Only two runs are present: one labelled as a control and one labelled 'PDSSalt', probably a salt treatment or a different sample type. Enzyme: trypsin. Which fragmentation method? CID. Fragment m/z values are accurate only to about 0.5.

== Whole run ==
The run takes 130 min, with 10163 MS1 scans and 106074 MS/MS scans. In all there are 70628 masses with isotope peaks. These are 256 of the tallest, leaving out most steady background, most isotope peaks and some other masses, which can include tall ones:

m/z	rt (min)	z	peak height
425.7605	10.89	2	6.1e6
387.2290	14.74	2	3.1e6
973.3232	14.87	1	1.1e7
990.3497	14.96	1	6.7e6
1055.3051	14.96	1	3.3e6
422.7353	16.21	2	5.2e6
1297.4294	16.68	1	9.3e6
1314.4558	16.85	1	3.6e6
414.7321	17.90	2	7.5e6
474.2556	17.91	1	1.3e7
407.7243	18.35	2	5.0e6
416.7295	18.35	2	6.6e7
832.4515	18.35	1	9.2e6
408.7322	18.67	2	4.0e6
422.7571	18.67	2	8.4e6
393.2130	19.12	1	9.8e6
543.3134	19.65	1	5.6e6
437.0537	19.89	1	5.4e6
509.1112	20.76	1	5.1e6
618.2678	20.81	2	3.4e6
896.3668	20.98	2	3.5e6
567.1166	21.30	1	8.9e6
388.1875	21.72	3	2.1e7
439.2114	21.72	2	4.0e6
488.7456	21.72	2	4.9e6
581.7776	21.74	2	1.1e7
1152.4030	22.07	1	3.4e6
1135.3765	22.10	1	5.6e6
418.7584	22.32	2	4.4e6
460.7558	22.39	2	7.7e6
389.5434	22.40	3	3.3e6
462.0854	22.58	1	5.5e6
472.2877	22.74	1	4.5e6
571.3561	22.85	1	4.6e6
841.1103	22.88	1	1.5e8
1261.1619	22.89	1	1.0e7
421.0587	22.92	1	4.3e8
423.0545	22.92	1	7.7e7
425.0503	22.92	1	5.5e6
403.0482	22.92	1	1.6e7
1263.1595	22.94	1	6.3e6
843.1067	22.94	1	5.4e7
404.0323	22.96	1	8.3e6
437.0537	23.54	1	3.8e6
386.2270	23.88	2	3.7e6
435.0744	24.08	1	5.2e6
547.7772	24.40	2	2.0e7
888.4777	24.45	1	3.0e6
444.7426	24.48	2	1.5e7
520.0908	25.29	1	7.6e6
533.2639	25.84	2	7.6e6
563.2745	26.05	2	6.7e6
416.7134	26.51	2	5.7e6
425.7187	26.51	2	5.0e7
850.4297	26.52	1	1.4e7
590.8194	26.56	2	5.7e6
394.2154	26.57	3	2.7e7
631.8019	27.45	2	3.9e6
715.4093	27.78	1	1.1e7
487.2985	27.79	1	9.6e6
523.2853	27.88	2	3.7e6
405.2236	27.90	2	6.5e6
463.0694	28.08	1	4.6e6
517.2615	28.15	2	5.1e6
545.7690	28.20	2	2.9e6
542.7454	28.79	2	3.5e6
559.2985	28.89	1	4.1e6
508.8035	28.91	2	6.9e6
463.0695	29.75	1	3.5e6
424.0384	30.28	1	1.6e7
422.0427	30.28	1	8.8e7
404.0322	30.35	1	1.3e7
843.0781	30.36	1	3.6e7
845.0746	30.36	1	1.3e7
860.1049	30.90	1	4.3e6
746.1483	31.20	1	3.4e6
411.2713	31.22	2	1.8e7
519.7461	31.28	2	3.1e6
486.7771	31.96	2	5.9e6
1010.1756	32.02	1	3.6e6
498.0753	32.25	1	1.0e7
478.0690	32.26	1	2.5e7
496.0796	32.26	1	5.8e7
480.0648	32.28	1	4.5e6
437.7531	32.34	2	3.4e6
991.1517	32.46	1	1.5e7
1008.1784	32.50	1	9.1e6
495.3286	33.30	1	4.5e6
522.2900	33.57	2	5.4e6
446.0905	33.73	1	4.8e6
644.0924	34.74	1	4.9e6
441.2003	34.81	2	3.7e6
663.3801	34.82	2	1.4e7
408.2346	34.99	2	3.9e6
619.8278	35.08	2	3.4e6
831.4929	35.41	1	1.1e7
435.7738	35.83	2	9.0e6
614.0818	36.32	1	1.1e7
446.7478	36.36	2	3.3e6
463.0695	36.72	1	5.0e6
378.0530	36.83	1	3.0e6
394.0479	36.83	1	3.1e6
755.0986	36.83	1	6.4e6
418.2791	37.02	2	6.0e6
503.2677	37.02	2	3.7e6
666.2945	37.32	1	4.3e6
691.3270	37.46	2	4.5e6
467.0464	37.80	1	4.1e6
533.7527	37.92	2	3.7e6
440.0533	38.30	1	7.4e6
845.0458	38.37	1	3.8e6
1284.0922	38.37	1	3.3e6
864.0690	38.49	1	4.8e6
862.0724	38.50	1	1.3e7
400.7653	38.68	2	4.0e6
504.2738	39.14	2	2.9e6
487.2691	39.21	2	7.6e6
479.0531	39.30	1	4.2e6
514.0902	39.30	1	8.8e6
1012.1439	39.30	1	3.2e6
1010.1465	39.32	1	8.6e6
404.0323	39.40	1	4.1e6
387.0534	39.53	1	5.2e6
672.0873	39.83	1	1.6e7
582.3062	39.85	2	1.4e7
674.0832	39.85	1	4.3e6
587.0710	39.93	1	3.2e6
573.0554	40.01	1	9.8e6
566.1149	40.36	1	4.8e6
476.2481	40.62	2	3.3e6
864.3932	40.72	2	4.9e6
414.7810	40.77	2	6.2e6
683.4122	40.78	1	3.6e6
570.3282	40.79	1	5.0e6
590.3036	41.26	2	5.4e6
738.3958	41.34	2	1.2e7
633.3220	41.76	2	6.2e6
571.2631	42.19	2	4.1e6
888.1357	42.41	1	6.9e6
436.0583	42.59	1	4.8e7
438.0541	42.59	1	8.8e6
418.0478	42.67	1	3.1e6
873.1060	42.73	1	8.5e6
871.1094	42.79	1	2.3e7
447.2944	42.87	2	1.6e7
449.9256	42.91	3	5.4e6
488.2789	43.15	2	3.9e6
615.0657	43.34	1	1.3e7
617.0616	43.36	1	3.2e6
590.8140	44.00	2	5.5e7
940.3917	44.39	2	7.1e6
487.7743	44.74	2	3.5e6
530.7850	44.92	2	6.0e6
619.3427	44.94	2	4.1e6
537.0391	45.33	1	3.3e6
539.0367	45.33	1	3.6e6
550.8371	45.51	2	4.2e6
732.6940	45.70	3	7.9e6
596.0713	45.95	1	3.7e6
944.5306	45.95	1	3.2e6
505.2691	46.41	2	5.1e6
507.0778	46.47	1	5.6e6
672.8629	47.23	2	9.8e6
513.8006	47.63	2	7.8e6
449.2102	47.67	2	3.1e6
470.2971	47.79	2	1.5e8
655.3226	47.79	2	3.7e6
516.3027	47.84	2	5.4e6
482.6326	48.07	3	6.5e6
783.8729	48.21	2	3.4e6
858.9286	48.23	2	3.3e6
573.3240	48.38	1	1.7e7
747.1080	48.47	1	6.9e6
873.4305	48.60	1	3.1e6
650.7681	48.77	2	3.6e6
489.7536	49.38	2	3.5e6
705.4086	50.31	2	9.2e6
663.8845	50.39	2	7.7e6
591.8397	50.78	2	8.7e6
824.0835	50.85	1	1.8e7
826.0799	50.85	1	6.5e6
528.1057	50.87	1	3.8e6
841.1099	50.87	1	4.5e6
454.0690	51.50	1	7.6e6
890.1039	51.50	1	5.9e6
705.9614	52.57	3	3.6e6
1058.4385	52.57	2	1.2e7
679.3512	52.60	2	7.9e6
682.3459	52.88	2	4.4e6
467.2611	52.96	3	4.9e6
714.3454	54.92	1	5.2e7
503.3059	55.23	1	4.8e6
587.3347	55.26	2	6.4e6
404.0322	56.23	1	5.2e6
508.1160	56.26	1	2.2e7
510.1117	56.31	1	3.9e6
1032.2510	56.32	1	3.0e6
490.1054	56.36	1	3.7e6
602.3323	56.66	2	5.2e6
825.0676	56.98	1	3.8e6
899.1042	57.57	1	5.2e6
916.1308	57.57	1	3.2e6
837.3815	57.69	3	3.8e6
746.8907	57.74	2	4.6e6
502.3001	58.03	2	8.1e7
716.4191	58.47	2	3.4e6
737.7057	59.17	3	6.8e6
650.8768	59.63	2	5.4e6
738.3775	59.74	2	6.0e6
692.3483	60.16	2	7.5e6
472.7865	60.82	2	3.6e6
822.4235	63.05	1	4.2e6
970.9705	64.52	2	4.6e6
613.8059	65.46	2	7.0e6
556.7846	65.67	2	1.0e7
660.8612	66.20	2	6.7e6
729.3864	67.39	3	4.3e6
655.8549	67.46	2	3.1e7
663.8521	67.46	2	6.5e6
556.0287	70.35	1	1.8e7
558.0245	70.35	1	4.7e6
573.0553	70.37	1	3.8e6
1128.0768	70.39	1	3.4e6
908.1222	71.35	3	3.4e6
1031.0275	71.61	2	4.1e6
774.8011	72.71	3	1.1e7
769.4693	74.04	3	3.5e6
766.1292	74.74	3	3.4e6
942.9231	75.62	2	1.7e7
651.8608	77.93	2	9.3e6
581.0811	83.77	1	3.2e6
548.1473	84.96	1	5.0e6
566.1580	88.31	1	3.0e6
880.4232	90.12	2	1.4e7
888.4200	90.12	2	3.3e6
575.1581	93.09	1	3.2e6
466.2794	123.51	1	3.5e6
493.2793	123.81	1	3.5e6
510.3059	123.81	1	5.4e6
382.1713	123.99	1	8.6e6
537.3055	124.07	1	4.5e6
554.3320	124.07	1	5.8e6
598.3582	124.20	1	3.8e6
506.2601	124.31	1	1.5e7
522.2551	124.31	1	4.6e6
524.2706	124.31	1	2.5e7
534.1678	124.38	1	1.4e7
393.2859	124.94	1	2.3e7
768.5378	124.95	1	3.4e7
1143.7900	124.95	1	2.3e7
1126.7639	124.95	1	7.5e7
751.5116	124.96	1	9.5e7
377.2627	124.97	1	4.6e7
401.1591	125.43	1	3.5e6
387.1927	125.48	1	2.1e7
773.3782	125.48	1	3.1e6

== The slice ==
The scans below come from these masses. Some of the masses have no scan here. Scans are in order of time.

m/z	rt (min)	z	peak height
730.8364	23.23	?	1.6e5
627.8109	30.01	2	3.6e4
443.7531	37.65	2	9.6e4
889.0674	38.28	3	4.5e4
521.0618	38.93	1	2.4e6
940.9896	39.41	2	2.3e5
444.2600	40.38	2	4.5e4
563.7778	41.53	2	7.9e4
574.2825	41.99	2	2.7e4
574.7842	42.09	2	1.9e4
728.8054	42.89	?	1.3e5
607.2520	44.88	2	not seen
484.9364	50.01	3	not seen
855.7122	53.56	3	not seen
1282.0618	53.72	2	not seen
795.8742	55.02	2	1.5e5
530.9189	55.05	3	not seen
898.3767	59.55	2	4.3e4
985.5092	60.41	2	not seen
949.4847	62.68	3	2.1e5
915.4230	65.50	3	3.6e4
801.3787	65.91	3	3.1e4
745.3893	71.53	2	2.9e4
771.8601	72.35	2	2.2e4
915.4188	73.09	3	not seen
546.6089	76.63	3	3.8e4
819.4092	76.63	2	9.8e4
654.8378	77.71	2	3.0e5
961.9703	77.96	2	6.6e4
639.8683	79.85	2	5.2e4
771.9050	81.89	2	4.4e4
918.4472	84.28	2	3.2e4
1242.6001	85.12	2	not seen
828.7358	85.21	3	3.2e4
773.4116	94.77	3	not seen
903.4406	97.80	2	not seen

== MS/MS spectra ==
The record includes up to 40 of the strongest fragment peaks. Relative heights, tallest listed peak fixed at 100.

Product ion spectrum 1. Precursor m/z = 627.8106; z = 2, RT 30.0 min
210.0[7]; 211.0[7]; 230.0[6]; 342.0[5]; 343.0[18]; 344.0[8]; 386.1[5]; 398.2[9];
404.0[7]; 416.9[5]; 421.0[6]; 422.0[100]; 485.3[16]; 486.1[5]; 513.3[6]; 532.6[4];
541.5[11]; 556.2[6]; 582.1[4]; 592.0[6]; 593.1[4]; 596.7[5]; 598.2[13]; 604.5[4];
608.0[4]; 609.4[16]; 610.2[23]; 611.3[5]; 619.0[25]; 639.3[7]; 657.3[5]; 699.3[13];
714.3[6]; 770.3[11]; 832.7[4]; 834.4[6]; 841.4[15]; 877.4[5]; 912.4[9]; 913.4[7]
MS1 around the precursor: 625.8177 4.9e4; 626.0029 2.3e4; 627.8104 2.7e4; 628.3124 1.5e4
Possible sequences:
1. VSGVAAATGYC[+57.0215]AK | very high, 99%
Matched peaks: 343.0 -> b4, 485.3 -> b6, 486.1 -> b6+i, 556.2 -> b7, 598.2 -> y5, 619.0 -> precursor-18^2, 639.3 -> b8-18, 657.3 -> b8, 699.3 -> y6, 714.3 -> b9, 770.3 -> y7, 841.4 -> y8, 877.4 -> b10, 912.4 -> y9

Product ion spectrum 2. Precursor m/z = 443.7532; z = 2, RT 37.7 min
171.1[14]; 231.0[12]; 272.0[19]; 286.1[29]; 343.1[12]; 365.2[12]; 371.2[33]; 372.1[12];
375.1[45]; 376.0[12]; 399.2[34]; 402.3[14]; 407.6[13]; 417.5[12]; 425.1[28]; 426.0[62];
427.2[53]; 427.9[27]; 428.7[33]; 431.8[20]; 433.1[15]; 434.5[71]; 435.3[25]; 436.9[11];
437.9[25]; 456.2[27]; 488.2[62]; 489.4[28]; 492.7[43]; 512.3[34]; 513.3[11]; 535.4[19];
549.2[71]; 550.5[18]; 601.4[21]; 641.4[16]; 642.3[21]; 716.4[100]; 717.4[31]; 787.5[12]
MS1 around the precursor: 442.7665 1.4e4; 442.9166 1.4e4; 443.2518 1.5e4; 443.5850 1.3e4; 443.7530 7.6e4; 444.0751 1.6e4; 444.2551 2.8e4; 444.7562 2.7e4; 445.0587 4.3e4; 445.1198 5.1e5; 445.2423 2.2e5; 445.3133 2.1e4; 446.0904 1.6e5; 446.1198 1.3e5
Possible sequences:
1. VADLLEAR | very high, 99%
Matched peaks: 171.1 -> b2, 286.1 -> b3, 375.1 -> y3, 376.0 -> y3+i, 399.2 -> b4, 434.5 -> precursor-18^2, 488.2 -> y4, 512.3 -> b5, 513.3 -> b5+i, 601.4 -> y5, 641.4 -> b6, 716.4 -> y6, 717.4 -> y6+i, 787.5 -> y7

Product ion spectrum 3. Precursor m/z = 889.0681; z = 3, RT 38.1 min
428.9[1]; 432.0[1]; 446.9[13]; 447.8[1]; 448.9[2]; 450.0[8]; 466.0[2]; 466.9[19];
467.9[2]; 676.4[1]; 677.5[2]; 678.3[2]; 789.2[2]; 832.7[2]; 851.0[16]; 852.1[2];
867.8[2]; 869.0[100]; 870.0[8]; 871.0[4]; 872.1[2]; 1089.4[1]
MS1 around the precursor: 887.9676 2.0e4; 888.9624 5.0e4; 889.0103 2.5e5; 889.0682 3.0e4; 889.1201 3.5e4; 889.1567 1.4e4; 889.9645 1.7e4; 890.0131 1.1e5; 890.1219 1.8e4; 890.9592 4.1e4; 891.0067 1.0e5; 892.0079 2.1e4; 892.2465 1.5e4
Possible sequences:
1. AAPAEDGTTSTSPGTNETVTAEAETEK | low, 60%
Matched peaks: none

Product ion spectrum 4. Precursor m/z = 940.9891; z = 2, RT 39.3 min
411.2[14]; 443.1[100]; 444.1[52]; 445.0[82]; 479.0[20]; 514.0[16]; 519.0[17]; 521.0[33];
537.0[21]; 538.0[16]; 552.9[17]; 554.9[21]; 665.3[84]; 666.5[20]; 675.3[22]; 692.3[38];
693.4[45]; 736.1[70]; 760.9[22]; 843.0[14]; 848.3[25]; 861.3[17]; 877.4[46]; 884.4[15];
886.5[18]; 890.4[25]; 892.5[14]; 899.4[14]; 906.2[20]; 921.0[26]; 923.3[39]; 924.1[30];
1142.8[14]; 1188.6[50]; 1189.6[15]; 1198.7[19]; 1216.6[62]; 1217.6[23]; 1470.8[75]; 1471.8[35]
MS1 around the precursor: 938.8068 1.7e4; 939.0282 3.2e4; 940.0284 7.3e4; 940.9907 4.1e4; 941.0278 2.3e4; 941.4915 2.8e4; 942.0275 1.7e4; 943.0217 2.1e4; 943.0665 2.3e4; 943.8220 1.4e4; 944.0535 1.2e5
Possible sequences: no peptide assigned

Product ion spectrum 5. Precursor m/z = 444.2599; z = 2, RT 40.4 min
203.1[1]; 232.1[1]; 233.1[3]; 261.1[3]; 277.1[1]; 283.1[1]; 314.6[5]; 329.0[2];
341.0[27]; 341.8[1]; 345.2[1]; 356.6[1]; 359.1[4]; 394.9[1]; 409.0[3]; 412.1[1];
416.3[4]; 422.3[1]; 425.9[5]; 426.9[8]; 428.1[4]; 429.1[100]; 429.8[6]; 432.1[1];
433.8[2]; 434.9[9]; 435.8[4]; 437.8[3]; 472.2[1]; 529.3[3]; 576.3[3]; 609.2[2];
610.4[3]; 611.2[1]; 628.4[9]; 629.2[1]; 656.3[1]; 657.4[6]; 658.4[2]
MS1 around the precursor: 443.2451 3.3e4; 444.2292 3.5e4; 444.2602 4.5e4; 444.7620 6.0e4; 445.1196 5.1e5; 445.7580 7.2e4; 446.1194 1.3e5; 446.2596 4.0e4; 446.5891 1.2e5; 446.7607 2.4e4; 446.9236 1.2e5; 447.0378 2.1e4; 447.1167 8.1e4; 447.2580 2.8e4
Possible sequences:
1. VMQIALGR | high, 95%
Matched peaks: 359.1 -> b3, 416.3 -> y4, 529.3 -> y5, 628.4 -> a6, 657.4 -> y6, 658.4 -> y6+i

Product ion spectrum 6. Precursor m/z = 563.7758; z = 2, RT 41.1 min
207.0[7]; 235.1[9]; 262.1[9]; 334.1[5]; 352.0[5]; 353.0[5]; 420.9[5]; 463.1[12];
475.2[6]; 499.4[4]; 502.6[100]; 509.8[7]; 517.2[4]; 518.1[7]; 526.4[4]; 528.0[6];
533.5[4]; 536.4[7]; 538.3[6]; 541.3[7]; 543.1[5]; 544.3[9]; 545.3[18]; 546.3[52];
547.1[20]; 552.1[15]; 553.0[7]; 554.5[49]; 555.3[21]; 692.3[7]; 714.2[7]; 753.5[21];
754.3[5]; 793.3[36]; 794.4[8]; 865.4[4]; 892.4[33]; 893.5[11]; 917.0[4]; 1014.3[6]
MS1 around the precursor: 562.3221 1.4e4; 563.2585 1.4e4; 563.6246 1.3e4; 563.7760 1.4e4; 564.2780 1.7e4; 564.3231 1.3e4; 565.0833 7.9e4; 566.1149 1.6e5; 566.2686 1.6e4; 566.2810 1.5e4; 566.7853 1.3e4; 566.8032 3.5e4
Possible sequences:
1. AYVTEGMLDK | high, 85%
Matched peaks: 207.0 -> a2, 235.1 -> b2, 262.1 -> y2, 334.1 -> b3, 546.3 -> b5-18 or y5-17, 554.5 -> precursor-18^2, 692.3 -> y6, 793.3 -> y7, 794.4 -> y7+i, 865.4 -> b8, 892.4 -> y8, 893.5 -> y8+i

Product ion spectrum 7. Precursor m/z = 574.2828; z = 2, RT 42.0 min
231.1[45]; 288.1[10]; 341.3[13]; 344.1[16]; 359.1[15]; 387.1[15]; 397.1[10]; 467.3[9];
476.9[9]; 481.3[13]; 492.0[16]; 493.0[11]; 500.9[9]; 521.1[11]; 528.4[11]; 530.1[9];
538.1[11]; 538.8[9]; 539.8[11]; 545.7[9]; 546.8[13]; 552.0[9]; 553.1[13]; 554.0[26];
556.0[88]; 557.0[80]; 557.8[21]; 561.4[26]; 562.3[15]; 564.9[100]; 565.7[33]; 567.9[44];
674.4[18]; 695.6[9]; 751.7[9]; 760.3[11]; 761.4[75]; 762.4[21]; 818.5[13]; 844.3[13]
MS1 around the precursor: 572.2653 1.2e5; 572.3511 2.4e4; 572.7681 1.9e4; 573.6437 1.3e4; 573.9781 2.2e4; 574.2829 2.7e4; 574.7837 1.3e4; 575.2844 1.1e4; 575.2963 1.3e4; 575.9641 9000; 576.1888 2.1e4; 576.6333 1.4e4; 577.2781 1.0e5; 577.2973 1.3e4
Possible sequences:
1. GDDVSLDTGLR | moderate, 80%
Matched peaks: 288.1 -> b3 or y2, 359.1 -> a4, 387.1 -> b4, 545.7 -> y10^2, 561.4 -> y5, 564.9 -> precursor-18^2, 674.4 -> y6, 761.4 -> y7, 762.4 -> y7+i

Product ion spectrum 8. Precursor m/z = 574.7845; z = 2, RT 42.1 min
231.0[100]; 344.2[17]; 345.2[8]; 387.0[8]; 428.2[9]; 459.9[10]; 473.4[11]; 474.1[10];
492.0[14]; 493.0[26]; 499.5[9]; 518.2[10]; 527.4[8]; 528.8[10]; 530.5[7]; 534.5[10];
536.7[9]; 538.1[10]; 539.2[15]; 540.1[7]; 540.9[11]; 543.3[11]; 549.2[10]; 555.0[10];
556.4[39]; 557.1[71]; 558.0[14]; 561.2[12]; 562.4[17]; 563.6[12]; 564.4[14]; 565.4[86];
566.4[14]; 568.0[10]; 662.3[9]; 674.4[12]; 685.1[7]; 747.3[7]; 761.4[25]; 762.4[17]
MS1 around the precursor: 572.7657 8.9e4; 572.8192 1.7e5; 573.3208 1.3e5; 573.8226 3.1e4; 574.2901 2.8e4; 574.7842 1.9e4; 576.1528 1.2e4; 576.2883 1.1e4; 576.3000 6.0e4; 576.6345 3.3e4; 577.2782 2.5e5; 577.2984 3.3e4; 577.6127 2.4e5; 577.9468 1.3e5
Possible sequences:
1. GDDVSLDTGLR via the M+1 peak | moderate, 75%
Matched peaks: 387.0 -> b4, 428.2 -> y4-18, 561.2 -> y5, 565.4 -> precursor-18^2, 674.4 -> y6, 761.4 -> y7

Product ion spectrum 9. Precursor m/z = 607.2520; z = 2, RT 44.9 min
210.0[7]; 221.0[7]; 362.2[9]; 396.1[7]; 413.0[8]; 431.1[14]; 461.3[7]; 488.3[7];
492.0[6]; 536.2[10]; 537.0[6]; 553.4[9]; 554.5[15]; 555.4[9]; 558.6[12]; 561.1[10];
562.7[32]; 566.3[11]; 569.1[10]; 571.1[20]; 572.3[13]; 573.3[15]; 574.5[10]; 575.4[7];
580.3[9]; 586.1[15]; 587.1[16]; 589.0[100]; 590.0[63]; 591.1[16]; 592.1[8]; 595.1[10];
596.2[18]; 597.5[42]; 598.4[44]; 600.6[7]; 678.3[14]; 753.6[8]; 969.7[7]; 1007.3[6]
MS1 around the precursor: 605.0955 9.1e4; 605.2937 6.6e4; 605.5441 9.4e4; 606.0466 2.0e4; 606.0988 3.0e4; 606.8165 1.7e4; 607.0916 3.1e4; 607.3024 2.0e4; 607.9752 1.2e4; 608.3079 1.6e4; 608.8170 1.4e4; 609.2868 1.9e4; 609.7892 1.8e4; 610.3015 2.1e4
Possible sequences:
1. FC[+57.0215]PC[+57.0215]LGGSGATS | low, 60%
Matched peaks: 461.3 -> y6-18, 536.2 -> y7, 598.4 -> precursor-18^2, 678.3 -> b5, 1007.3 -> b10

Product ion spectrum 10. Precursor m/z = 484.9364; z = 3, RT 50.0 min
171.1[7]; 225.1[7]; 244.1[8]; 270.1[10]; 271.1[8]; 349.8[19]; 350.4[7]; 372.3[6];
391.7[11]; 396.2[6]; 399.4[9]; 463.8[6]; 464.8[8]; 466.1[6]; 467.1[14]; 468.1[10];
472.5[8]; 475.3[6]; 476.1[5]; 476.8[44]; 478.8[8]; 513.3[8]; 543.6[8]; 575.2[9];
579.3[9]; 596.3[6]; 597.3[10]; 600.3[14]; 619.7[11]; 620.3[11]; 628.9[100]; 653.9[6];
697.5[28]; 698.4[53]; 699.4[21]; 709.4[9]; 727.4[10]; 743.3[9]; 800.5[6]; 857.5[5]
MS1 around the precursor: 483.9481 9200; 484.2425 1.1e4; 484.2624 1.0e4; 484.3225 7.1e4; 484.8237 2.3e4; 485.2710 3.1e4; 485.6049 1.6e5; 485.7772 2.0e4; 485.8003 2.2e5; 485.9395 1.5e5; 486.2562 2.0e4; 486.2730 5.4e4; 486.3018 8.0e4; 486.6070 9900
Possible sequences:
1. RPGVDAFLEHLAK | high, 90%
Matched peaks: 372.3 -> b7^2, 464.8 -> y8^2, 513.3 -> y9-18^2, 579.3 -> y5-18 or b6-17, 596.3 -> b6, 597.3 -> y5, 600.3 -> y11^2, 653.9 -> b12^2, 743.3 -> b7, 857.5 -> y7

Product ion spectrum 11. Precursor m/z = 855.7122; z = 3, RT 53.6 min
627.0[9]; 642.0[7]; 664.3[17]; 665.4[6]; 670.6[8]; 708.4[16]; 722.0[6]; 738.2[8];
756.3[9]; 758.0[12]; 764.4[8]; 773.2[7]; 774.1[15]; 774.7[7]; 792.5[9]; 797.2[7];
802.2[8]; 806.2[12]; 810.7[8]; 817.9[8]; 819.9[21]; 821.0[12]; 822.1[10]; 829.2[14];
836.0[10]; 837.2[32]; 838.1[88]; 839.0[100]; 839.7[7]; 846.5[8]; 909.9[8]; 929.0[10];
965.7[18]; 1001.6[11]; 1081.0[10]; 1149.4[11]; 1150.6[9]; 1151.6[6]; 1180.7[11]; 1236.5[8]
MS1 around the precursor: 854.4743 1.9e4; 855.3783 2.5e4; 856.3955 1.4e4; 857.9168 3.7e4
Possible sequences:
1. EVYEGEVTELSPEESESSTGGYGK via the M+2 peak | high, 90%
Matched peaks: 664.3 -> y13^2, 738.2 -> y8-18, 756.3 -> y8, 764.4 -> y15^2, 806.2 -> b7, 819.9 -> y16-18^2, 829.2 -> y16^2, 839.7 -> b15^2, 929.0 -> y18^2, 1149.4 -> b10, 1150.6 -> b10+i, 1180.7 -> b22^2, 1236.5 -> b11

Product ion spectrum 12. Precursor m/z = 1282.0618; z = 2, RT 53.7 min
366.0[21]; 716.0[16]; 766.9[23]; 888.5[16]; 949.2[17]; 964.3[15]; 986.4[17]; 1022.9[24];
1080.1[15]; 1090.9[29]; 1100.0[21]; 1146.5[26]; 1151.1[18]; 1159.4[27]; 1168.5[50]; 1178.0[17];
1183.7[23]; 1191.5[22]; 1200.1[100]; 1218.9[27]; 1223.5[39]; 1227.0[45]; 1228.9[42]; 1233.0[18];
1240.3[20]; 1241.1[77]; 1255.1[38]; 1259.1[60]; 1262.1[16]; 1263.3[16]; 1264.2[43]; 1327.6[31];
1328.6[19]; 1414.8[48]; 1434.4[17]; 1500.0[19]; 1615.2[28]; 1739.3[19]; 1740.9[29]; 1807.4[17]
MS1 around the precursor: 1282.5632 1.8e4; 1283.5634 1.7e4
Possible sequences:
1. EVYEGEVTELSPEESESSTGGYGK | low, 60%
Matched peaks: 1168.5 -> y22^2, 1327.6 -> y13, 1328.6 -> y13+i, 1414.8 -> y14, 1740.9 -> y17-17

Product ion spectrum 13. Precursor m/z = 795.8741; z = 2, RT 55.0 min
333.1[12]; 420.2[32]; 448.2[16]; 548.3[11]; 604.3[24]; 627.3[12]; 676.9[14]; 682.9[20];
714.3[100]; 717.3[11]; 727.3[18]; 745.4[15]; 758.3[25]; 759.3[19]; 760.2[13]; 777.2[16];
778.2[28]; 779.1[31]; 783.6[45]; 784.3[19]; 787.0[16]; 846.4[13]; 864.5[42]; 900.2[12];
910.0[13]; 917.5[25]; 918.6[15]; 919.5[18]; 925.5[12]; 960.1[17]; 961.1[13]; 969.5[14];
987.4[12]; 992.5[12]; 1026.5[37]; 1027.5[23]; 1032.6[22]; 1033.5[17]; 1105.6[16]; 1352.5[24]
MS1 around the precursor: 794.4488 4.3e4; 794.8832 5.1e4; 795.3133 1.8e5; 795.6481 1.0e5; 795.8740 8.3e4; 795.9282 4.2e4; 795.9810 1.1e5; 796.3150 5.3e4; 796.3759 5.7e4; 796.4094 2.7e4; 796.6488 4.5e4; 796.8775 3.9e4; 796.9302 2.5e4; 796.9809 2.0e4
Possible sequences:
1. TPSDC[+57.0215]LAELGVSADR | high, 90%
Matched peaks: 448.2 -> y4, 604.3 -> y6, 717.3 -> y7, 727.3 -> b7-18, 745.4 -> b7 or y14^2, 787.0 -> precursor-18^2, 846.4 -> y8, 917.5 -> y9, 918.6 -> y9+i, 969.5 -> b9-18, 987.4 -> b9, 1026.5 -> b10-18, 1027.5 -> b10-18+i

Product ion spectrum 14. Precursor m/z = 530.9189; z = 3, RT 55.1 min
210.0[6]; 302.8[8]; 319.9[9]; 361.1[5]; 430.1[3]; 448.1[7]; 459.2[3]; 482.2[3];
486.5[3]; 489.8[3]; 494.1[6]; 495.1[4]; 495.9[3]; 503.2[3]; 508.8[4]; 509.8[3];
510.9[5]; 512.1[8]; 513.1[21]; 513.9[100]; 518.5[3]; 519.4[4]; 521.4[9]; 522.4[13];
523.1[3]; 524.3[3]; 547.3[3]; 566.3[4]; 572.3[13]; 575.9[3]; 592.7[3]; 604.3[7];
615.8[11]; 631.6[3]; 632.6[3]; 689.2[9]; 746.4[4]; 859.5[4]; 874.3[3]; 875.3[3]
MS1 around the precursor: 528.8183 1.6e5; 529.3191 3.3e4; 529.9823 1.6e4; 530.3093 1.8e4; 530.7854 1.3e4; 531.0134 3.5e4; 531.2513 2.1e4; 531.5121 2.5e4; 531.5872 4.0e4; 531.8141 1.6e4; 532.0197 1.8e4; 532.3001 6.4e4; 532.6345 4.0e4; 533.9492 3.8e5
Possible sequences:
1. TPSDC[+57.0215]LAELGVSADR | high, 90%
Matched peaks: 302.8 -> y6^2, 361.1 -> y3, 430.1 -> y4-18, 448.1 -> y4, 459.2 -> y9^2, 513.9 -> b10-18^2, 547.3 -> y5, 572.3 -> b11^2, 604.3 -> y6, 615.8 -> b12^2, 874.3 -> b8

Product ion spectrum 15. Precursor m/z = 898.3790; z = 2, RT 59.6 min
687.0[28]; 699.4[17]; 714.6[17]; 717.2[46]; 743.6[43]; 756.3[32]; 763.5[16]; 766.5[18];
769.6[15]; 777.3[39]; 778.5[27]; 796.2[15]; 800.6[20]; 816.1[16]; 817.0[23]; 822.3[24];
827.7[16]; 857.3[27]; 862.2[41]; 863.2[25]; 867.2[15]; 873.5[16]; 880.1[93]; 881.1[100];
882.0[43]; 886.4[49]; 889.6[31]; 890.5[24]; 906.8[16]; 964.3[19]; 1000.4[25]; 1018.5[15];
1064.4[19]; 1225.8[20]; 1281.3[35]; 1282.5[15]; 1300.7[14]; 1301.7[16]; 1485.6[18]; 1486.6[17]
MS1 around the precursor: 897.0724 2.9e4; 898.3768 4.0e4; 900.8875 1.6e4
Possible sequences:
1. YFGFGC[+57.0215]EIDEETSNK | high, 90%
Matched peaks: 743.6 -> y13^2, 817.0 -> y14^2, 822.3 -> y7, 889.6 -> precursor-18^2, 1064.4 -> y9, 1281.3 -> y11, 1282.5 -> y11+i, 1485.6 -> y13, 1486.6 -> y13+i

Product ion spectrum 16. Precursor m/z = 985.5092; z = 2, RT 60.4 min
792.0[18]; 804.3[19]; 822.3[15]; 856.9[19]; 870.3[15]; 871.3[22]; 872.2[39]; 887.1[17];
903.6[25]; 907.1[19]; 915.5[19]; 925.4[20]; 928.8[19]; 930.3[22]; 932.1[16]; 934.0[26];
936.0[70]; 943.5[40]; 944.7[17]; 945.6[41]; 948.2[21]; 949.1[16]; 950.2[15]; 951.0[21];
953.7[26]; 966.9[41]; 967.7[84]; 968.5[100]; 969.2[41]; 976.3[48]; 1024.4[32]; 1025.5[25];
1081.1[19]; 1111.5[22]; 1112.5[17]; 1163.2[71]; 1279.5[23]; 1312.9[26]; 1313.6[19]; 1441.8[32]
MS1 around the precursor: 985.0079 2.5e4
Possible sequences:
1. LISTLESNSGYNTDTLLK via the M+1 peak | very high, 99%
Matched peaks: 872.2 -> y16^2, 928.8 -> y17^2, 945.6 -> b9, 967.7 -> y8, 976.3 -> precursor-18^2, 1024.4 -> y9, 1025.5 -> y9+i, 1111.5 -> y10, 1112.5 -> y10+i, 1312.9 -> y12, 1441.8 -> y13

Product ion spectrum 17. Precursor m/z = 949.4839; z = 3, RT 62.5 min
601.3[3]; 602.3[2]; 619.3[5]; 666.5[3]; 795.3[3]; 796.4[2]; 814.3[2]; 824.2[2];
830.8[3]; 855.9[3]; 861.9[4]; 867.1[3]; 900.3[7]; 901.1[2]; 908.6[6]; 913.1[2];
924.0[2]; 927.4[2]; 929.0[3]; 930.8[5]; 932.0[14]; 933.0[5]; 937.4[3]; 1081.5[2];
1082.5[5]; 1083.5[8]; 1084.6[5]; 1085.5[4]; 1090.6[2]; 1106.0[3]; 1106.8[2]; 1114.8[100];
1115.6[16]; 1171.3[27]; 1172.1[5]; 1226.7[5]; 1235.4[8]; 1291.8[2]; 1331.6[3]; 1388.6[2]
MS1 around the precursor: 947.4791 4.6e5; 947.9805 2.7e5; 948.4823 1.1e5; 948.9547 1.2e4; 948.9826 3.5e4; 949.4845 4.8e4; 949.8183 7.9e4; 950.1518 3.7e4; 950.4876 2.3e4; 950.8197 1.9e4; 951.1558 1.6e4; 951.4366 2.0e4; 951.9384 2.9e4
Possible sequences:
1. YTIQLPTDVNEIKPGQDVTVTTDNGK | high, 90%
Matched peaks: 601.3 -> b5-18, 619.3 -> b5, 666.5 -> y13^2, 908.6 -> y17^2, 1114.8 -> y21^2, 1171.3 -> y22^2, 1291.8 -> y24^2, 1331.6 -> y13

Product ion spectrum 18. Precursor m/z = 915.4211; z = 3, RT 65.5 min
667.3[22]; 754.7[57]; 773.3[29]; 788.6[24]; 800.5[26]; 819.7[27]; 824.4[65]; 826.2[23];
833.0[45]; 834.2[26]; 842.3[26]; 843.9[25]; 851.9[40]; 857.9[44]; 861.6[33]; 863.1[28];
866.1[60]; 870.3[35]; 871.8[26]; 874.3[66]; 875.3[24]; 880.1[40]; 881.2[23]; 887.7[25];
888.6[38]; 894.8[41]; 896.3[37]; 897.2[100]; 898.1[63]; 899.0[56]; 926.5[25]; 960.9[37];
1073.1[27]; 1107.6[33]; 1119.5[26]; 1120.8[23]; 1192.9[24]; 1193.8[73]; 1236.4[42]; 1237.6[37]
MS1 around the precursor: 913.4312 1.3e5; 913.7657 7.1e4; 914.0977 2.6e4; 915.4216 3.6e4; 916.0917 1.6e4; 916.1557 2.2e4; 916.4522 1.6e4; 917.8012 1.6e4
Possible sequences:
1. SC[+57.0215]DHVPQPGEEPC[+57.0215]PLDPWIAVPDK via the M+1 peak | low, 60%
Matched peaks: 667.3 -> b12^2, 754.7 -> y13^2, 824.4 -> b7, 833.0 -> y22^3, 960.9 -> y17^2, 1073.1 -> y19^2, 1107.6 -> b10, 1192.9 -> b21^2, 1236.4 -> b11

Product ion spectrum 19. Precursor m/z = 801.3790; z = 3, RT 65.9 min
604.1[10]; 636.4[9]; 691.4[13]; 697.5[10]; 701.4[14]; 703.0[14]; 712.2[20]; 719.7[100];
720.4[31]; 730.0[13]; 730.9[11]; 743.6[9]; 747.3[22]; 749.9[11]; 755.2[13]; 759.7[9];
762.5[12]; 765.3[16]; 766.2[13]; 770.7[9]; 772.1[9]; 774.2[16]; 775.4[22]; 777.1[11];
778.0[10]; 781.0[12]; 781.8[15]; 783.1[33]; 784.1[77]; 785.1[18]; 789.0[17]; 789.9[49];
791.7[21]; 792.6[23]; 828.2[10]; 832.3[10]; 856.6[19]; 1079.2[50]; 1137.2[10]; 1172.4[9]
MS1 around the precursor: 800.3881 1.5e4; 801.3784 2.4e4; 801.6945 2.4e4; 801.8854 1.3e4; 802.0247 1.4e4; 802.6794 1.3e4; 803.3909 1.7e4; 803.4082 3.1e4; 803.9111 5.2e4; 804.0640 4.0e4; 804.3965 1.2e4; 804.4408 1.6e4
Possible sequences:
1. SGSELDGTSPFGYGLGNAASDVTAK via the M+1 peak | low, 55%
Matched peaks: 691.4 -> y7, 747.3 -> b8, 762.5 -> y8, 784.1 -> y16^2, 828.2 -> y17^2

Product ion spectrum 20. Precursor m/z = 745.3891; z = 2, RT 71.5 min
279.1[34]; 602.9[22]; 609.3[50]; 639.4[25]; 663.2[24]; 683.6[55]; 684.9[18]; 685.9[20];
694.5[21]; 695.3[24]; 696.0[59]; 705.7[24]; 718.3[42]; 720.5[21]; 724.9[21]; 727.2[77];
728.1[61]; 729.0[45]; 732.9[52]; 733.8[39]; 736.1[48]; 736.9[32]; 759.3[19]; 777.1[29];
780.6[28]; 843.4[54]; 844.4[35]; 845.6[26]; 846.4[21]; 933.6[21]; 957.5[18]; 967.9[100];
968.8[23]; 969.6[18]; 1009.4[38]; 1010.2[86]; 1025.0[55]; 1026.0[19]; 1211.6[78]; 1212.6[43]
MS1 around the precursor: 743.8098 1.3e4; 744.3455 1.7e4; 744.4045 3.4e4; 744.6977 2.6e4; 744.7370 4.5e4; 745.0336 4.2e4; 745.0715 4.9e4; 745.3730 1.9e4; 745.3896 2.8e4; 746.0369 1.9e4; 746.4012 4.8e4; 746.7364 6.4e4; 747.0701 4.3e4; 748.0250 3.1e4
Possible sequences: no peptide assigned

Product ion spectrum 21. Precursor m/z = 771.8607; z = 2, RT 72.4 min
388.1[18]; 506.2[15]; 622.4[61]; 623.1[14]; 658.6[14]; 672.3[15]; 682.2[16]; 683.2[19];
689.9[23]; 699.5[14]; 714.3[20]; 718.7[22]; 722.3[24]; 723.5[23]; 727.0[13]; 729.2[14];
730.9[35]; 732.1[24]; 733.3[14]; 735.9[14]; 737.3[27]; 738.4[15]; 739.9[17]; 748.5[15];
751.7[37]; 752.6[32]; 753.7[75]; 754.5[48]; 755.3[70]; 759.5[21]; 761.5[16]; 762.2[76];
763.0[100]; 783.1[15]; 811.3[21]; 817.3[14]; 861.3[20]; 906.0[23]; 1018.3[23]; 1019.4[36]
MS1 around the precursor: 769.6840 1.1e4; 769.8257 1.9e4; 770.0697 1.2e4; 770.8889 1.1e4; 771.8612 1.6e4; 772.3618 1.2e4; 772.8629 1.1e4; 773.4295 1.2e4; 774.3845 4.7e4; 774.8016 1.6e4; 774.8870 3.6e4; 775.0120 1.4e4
Possible sequences:
1. M[+15.9949]EDNLLEFFPSGK | high, 90%
Matched peaks: 388.1 -> y4, 506.2 -> b4, 682.2 -> y6, 714.3 -> b6-18, 732.1 -> b6, 733.3 -> b6+i, 763.0 -> precursor-18^2, 811.3 -> y7, 861.3 -> b7

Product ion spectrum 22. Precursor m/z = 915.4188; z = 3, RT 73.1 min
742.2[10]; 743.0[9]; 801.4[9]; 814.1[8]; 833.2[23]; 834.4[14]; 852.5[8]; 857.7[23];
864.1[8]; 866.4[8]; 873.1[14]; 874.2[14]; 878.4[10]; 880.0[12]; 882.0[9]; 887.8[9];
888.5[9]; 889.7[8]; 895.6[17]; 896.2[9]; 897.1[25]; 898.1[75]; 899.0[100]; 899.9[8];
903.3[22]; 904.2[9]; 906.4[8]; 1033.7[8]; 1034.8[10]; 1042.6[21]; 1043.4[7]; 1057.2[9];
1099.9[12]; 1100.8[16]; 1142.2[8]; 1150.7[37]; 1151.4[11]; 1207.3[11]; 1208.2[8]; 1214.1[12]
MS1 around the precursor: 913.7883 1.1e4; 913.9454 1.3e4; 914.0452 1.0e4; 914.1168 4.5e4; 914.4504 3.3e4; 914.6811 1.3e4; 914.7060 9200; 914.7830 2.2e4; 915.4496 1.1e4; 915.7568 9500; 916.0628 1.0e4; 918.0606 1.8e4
Possible sequences:
1. GDSALTDGFSQGVDLVGGYYDAGDHVK via the M+1 peak | high, 85%
Matched peaks: 833.2 -> y16^2, 897.1 -> y17^2, 1042.6 -> y20^2, 1150.7 -> y22^2, 1207.3 -> y23^2

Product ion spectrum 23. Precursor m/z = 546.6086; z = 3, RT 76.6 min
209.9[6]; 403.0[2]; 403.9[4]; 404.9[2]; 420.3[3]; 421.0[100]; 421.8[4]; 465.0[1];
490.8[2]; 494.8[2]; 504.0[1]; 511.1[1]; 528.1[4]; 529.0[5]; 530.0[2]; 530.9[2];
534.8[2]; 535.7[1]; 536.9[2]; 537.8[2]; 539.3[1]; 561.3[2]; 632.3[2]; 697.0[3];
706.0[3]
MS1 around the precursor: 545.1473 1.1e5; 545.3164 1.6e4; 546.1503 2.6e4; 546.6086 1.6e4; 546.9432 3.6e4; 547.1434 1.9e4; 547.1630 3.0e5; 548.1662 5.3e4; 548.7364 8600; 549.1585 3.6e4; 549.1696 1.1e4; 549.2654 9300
Possible sequences:
1. NITDTINSFASDALR | high, 90%
Matched peaks: 421.0 -> b8-18^2, 494.8 -> b9-18^2, 632.3 -> y6, 697.0 -> y13-18^2, 706.0 -> y13^2

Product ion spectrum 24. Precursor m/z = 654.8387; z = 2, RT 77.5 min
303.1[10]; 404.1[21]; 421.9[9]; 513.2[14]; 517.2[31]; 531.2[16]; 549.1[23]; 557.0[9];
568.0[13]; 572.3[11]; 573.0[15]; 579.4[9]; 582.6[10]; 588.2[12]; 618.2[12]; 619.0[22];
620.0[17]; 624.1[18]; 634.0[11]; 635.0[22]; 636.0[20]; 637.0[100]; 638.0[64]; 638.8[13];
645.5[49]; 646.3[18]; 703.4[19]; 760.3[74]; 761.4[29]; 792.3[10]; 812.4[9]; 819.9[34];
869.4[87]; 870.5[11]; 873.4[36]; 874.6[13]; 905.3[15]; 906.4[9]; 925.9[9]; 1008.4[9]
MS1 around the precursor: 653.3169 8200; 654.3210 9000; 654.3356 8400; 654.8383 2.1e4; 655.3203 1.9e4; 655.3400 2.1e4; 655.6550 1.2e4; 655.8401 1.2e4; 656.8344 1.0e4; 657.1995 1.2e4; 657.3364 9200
Possible sequences:
1. SSGGFLGWLTGAR | very high, 99%
Matched peaks: 303.1 -> y3, 404.1 -> y4, 517.2 -> y5, 531.2 -> b6-18, 549.1 -> b6, 568.0 -> y11^2, 588.2 -> b7-18, 645.5 -> precursor-18^2, 703.4 -> y6, 760.3 -> y7, 761.4 -> y7+i, 792.3 -> b8, 873.4 -> y8, 905.3 -> b9, 906.4 -> b9+i

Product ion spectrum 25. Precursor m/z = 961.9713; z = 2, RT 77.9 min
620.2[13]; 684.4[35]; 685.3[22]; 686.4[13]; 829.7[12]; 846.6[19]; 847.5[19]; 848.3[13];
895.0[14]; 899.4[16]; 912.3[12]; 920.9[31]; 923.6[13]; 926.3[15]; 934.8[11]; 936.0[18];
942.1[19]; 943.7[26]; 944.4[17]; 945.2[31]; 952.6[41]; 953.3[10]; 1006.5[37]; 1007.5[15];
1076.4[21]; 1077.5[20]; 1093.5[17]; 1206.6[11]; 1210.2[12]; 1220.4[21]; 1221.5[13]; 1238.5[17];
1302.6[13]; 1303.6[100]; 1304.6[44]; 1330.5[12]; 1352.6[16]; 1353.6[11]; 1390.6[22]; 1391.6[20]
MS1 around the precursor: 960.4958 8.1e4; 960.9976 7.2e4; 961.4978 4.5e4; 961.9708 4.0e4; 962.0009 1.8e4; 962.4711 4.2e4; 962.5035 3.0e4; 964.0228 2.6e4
Possible sequences:
1. VMSSGASPLSPDVMEFLR | high, 90%
Matched peaks: 620.2 -> b7, 899.4 -> b10-18, 912.3 -> y17^2, 952.6 -> precursor-18^2, 1006.5 -> y8, 1007.5 -> y8+i, 1076.4 -> y9-17, 1093.5 -> y9, 1206.6 -> y10, 1303.6 -> y11, 1304.6 -> y11+i, 1390.6 -> y12, 1391.6 -> y12+i

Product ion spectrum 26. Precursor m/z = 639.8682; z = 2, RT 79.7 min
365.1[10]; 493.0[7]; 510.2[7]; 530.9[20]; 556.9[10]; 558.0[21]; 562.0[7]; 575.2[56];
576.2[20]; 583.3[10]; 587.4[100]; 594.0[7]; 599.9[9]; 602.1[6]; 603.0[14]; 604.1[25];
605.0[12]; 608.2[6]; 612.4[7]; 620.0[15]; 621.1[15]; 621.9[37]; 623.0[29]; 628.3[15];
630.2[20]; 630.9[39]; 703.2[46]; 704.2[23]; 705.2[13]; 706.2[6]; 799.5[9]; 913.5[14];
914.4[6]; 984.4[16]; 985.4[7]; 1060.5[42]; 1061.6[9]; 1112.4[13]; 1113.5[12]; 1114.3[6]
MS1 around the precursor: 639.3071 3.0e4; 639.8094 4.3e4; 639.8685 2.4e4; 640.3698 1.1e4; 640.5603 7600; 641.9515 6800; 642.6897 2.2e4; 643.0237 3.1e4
Possible sequences:
1. ILLGSVTNYVLS | low, 50%
Matched peaks: 583.3 -> b6, 630.9 -> precursor-18^2, 1060.5 -> b10, 1061.6 -> b10+i

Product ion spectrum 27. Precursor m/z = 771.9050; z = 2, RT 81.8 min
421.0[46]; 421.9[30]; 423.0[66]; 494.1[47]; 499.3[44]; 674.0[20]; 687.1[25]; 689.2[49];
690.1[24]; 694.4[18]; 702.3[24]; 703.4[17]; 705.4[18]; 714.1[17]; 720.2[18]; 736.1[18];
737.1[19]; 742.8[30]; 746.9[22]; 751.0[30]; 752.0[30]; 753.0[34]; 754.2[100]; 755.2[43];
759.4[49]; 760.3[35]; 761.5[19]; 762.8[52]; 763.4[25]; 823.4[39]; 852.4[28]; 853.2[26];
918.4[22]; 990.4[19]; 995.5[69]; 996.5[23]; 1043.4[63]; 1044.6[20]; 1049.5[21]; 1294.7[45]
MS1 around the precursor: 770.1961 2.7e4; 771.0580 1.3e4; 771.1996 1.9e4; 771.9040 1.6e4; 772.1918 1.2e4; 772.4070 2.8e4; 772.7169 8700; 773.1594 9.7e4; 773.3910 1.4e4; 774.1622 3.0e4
Possible sequences:
1. TFADITAESLSIFK | high, 90%
Matched peaks: 494.1 -> y4, 694.4 -> y6, 702.3 -> b7-18, 720.2 -> b7, 762.8 -> precursor-18^2, 823.4 -> y7, 918.4 -> b9-18, 995.5 -> y9, 996.5 -> y9+i, 1049.5 -> b10, 1294.7 -> y12

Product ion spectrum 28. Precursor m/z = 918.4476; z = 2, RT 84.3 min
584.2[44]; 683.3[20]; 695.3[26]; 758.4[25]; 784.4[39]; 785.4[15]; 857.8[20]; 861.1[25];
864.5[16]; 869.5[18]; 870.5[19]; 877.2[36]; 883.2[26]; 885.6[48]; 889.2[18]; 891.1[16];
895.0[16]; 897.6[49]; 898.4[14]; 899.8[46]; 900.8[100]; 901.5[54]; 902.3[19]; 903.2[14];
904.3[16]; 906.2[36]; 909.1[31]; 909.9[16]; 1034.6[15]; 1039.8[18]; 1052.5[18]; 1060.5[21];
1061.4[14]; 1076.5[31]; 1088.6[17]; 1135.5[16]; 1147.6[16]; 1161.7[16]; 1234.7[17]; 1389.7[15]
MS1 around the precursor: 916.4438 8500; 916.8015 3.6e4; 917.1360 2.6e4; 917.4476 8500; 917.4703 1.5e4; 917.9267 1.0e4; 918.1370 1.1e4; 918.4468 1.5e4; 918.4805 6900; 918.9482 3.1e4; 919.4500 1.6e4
Possible sequences:
1. LVDMETSYLTVDFFR | high, 90%
Matched peaks: 584.2 -> y4, 683.3 -> y5, 758.4 -> b7-18, 784.4 -> y6, 785.4 -> y6+i, 897.6 -> y7, 898.4 -> y7+i, 909.1 -> precursor-18^2, 1052.5 -> b9, 1060.5 -> y8, 1061.4 -> y8+i, 1135.5 -> b10-18, 1147.6 -> y9

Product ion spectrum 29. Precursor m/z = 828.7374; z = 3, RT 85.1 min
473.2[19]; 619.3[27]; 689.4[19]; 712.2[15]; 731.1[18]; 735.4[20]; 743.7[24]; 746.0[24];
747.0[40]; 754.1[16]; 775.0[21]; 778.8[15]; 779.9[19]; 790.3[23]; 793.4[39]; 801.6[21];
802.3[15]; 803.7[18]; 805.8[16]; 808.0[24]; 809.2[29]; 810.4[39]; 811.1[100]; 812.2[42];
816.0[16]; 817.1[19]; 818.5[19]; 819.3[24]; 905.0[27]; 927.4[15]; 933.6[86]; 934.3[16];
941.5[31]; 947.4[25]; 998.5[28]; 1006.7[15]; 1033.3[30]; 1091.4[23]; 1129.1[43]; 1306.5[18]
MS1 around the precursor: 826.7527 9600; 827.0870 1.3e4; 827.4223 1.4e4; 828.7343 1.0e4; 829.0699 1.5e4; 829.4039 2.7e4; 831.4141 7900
Possible sequences:
1. NLYDLPTSPEFLFEEESAVQR | high, 90%
Matched peaks: 473.2 -> y4, 619.3 -> b5, 689.4 -> y6, 818.5 -> y7, 933.6 -> y16^2, 947.4 -> y8, 1006.7 -> b17^2, 1033.3 -> b18-18^2, 1091.4 -> b19^2, 1129.1 -> y19^2

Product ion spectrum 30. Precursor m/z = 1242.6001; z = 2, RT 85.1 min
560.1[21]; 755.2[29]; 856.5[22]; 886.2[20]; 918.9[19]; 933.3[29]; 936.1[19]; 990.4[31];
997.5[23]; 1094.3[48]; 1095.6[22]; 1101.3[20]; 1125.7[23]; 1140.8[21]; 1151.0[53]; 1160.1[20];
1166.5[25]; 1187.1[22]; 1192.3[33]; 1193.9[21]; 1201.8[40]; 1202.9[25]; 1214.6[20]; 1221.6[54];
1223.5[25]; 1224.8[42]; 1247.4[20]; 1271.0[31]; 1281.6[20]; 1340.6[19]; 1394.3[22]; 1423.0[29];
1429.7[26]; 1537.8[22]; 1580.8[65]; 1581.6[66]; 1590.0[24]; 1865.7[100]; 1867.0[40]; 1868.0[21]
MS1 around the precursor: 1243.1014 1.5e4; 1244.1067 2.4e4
Possible sequences:
1. NLYDLPTSPEFLFEEESAVQR | high, 90%
Matched peaks: 560.1 -> y5, 886.2 -> b8-18, 933.3 -> y16^2, 990.4 -> y17^2, 1094.3 -> y9, 1537.8 -> b13, 1580.8 -> y13, 1581.6 -> y13+i, 1865.7 -> y16

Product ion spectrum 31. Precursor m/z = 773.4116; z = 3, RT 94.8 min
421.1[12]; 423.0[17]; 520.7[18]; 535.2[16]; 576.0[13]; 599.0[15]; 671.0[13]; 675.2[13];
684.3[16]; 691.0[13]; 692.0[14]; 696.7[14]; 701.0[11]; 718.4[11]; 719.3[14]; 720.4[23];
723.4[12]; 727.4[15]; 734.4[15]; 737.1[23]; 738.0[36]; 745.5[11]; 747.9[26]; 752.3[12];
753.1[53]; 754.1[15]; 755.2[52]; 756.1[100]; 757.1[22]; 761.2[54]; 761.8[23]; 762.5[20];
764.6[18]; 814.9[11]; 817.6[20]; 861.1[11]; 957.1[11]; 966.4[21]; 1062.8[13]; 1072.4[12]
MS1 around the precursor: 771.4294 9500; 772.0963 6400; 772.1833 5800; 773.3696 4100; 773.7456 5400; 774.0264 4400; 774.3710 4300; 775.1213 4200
Possible sequences:
1. GGELVQIRIRC[+57.0215]GNQSEVFVR via the M+1 peak | very low, 35%
2. ASDLPLSILIVGVGNADFTQMR via the M+1 peak | very low, 25%
Matched peaks, taking the likeliest candidate: 421.1 -> y3, 718.4 -> y6-18 or b13-18^2, 727.4 -> b13^2, 1072.4 -> b19^2

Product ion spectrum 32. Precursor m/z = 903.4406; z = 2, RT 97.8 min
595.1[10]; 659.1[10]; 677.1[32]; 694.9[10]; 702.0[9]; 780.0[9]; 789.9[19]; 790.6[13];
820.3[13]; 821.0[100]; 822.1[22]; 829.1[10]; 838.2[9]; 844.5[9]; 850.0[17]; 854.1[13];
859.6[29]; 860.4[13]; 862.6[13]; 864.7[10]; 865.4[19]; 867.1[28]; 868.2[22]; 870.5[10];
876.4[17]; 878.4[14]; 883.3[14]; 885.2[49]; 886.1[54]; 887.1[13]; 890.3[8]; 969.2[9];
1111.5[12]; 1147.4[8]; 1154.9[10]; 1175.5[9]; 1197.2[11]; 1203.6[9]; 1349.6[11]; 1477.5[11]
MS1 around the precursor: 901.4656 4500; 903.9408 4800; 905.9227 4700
Possible sequences:
1. FLIGDIEASQGAFQYF | moderate, 80%
Matched peaks: 659.1 -> b6, 859.6 -> b8, 1147.4 -> y10, 1349.6 -> b13, 1477.5 -> b14

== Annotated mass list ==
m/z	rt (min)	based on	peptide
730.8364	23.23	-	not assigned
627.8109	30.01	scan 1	VSGVAAATGYC[+57.0215]AK
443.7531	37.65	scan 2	VADLLEAR
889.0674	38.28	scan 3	AAPAEDGTTSTSPGTNETVTAEAETEK (uncertain)
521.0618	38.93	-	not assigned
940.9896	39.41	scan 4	not assigned
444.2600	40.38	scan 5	VMQIALGR
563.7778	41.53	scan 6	AYVTEGMLDK
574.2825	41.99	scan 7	GDDVSLDTGLR (uncertain)
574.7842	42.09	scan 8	GDDVSLDTGLR via the M+1 peak (uncertain)
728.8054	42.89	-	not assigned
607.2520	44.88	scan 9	FC[+57.0215]PC[+57.0215]LGGSGATS (uncertain)
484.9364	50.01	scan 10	RPGVDAFLEHLAK
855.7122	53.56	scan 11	EVYEGEVTELSPEESESSTGGYGK via the M+2 peak
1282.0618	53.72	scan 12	EVYEGEVTELSPEESESSTGGYGK (uncertain)
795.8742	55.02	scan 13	TPSDC[+57.0215]LAELGVSADR
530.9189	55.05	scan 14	TPSDC[+57.0215]LAELGVSADR
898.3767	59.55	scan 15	YFGFGC[+57.0215]EIDEETSNK
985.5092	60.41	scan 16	LISTLESNSGYNTDTLLK via the M+1 peak
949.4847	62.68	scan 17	YTIQLPTDVNEIKPGQDVTVTTDNGK
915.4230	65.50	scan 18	SC[+57.0215]DHVPQPGEEPC[+57.0215]PLDPWIAVPDK via the M+1 peak (uncertain)
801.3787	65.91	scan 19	SGSELDGTSPFGYGLGNAASDVTAK via the M+1 peak (uncertain)
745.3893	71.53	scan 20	not assigned
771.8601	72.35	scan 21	M[+15.9949]EDNLLEFFPSGK
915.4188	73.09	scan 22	GDSALTDGFSQGVDLVGGYYDAGDHVK via the M+1 peak
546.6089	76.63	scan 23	NITDTINSFASDALR
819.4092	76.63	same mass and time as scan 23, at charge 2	NITDTINSFASDALR
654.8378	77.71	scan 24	SSGGFLGWLTGAR
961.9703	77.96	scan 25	VMSSGASPLSPDVMEFLR
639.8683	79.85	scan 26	ILLGSVTNYVLS (uncertain)
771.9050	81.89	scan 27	TFADITAESLSIFK
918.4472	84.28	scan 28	LVDMETSYLTVDFFR
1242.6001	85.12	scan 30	NLYDLPTSPEFLFEEESAVQR
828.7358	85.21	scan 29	NLYDLPTSPEFLFEEESAVQR
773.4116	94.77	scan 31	GGELVQIRIRC[+57.0215]GNQSEVFVR via the M+1 peak (only a guess)
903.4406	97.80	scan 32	FLIGDIEASQGAFQYF (uncertain)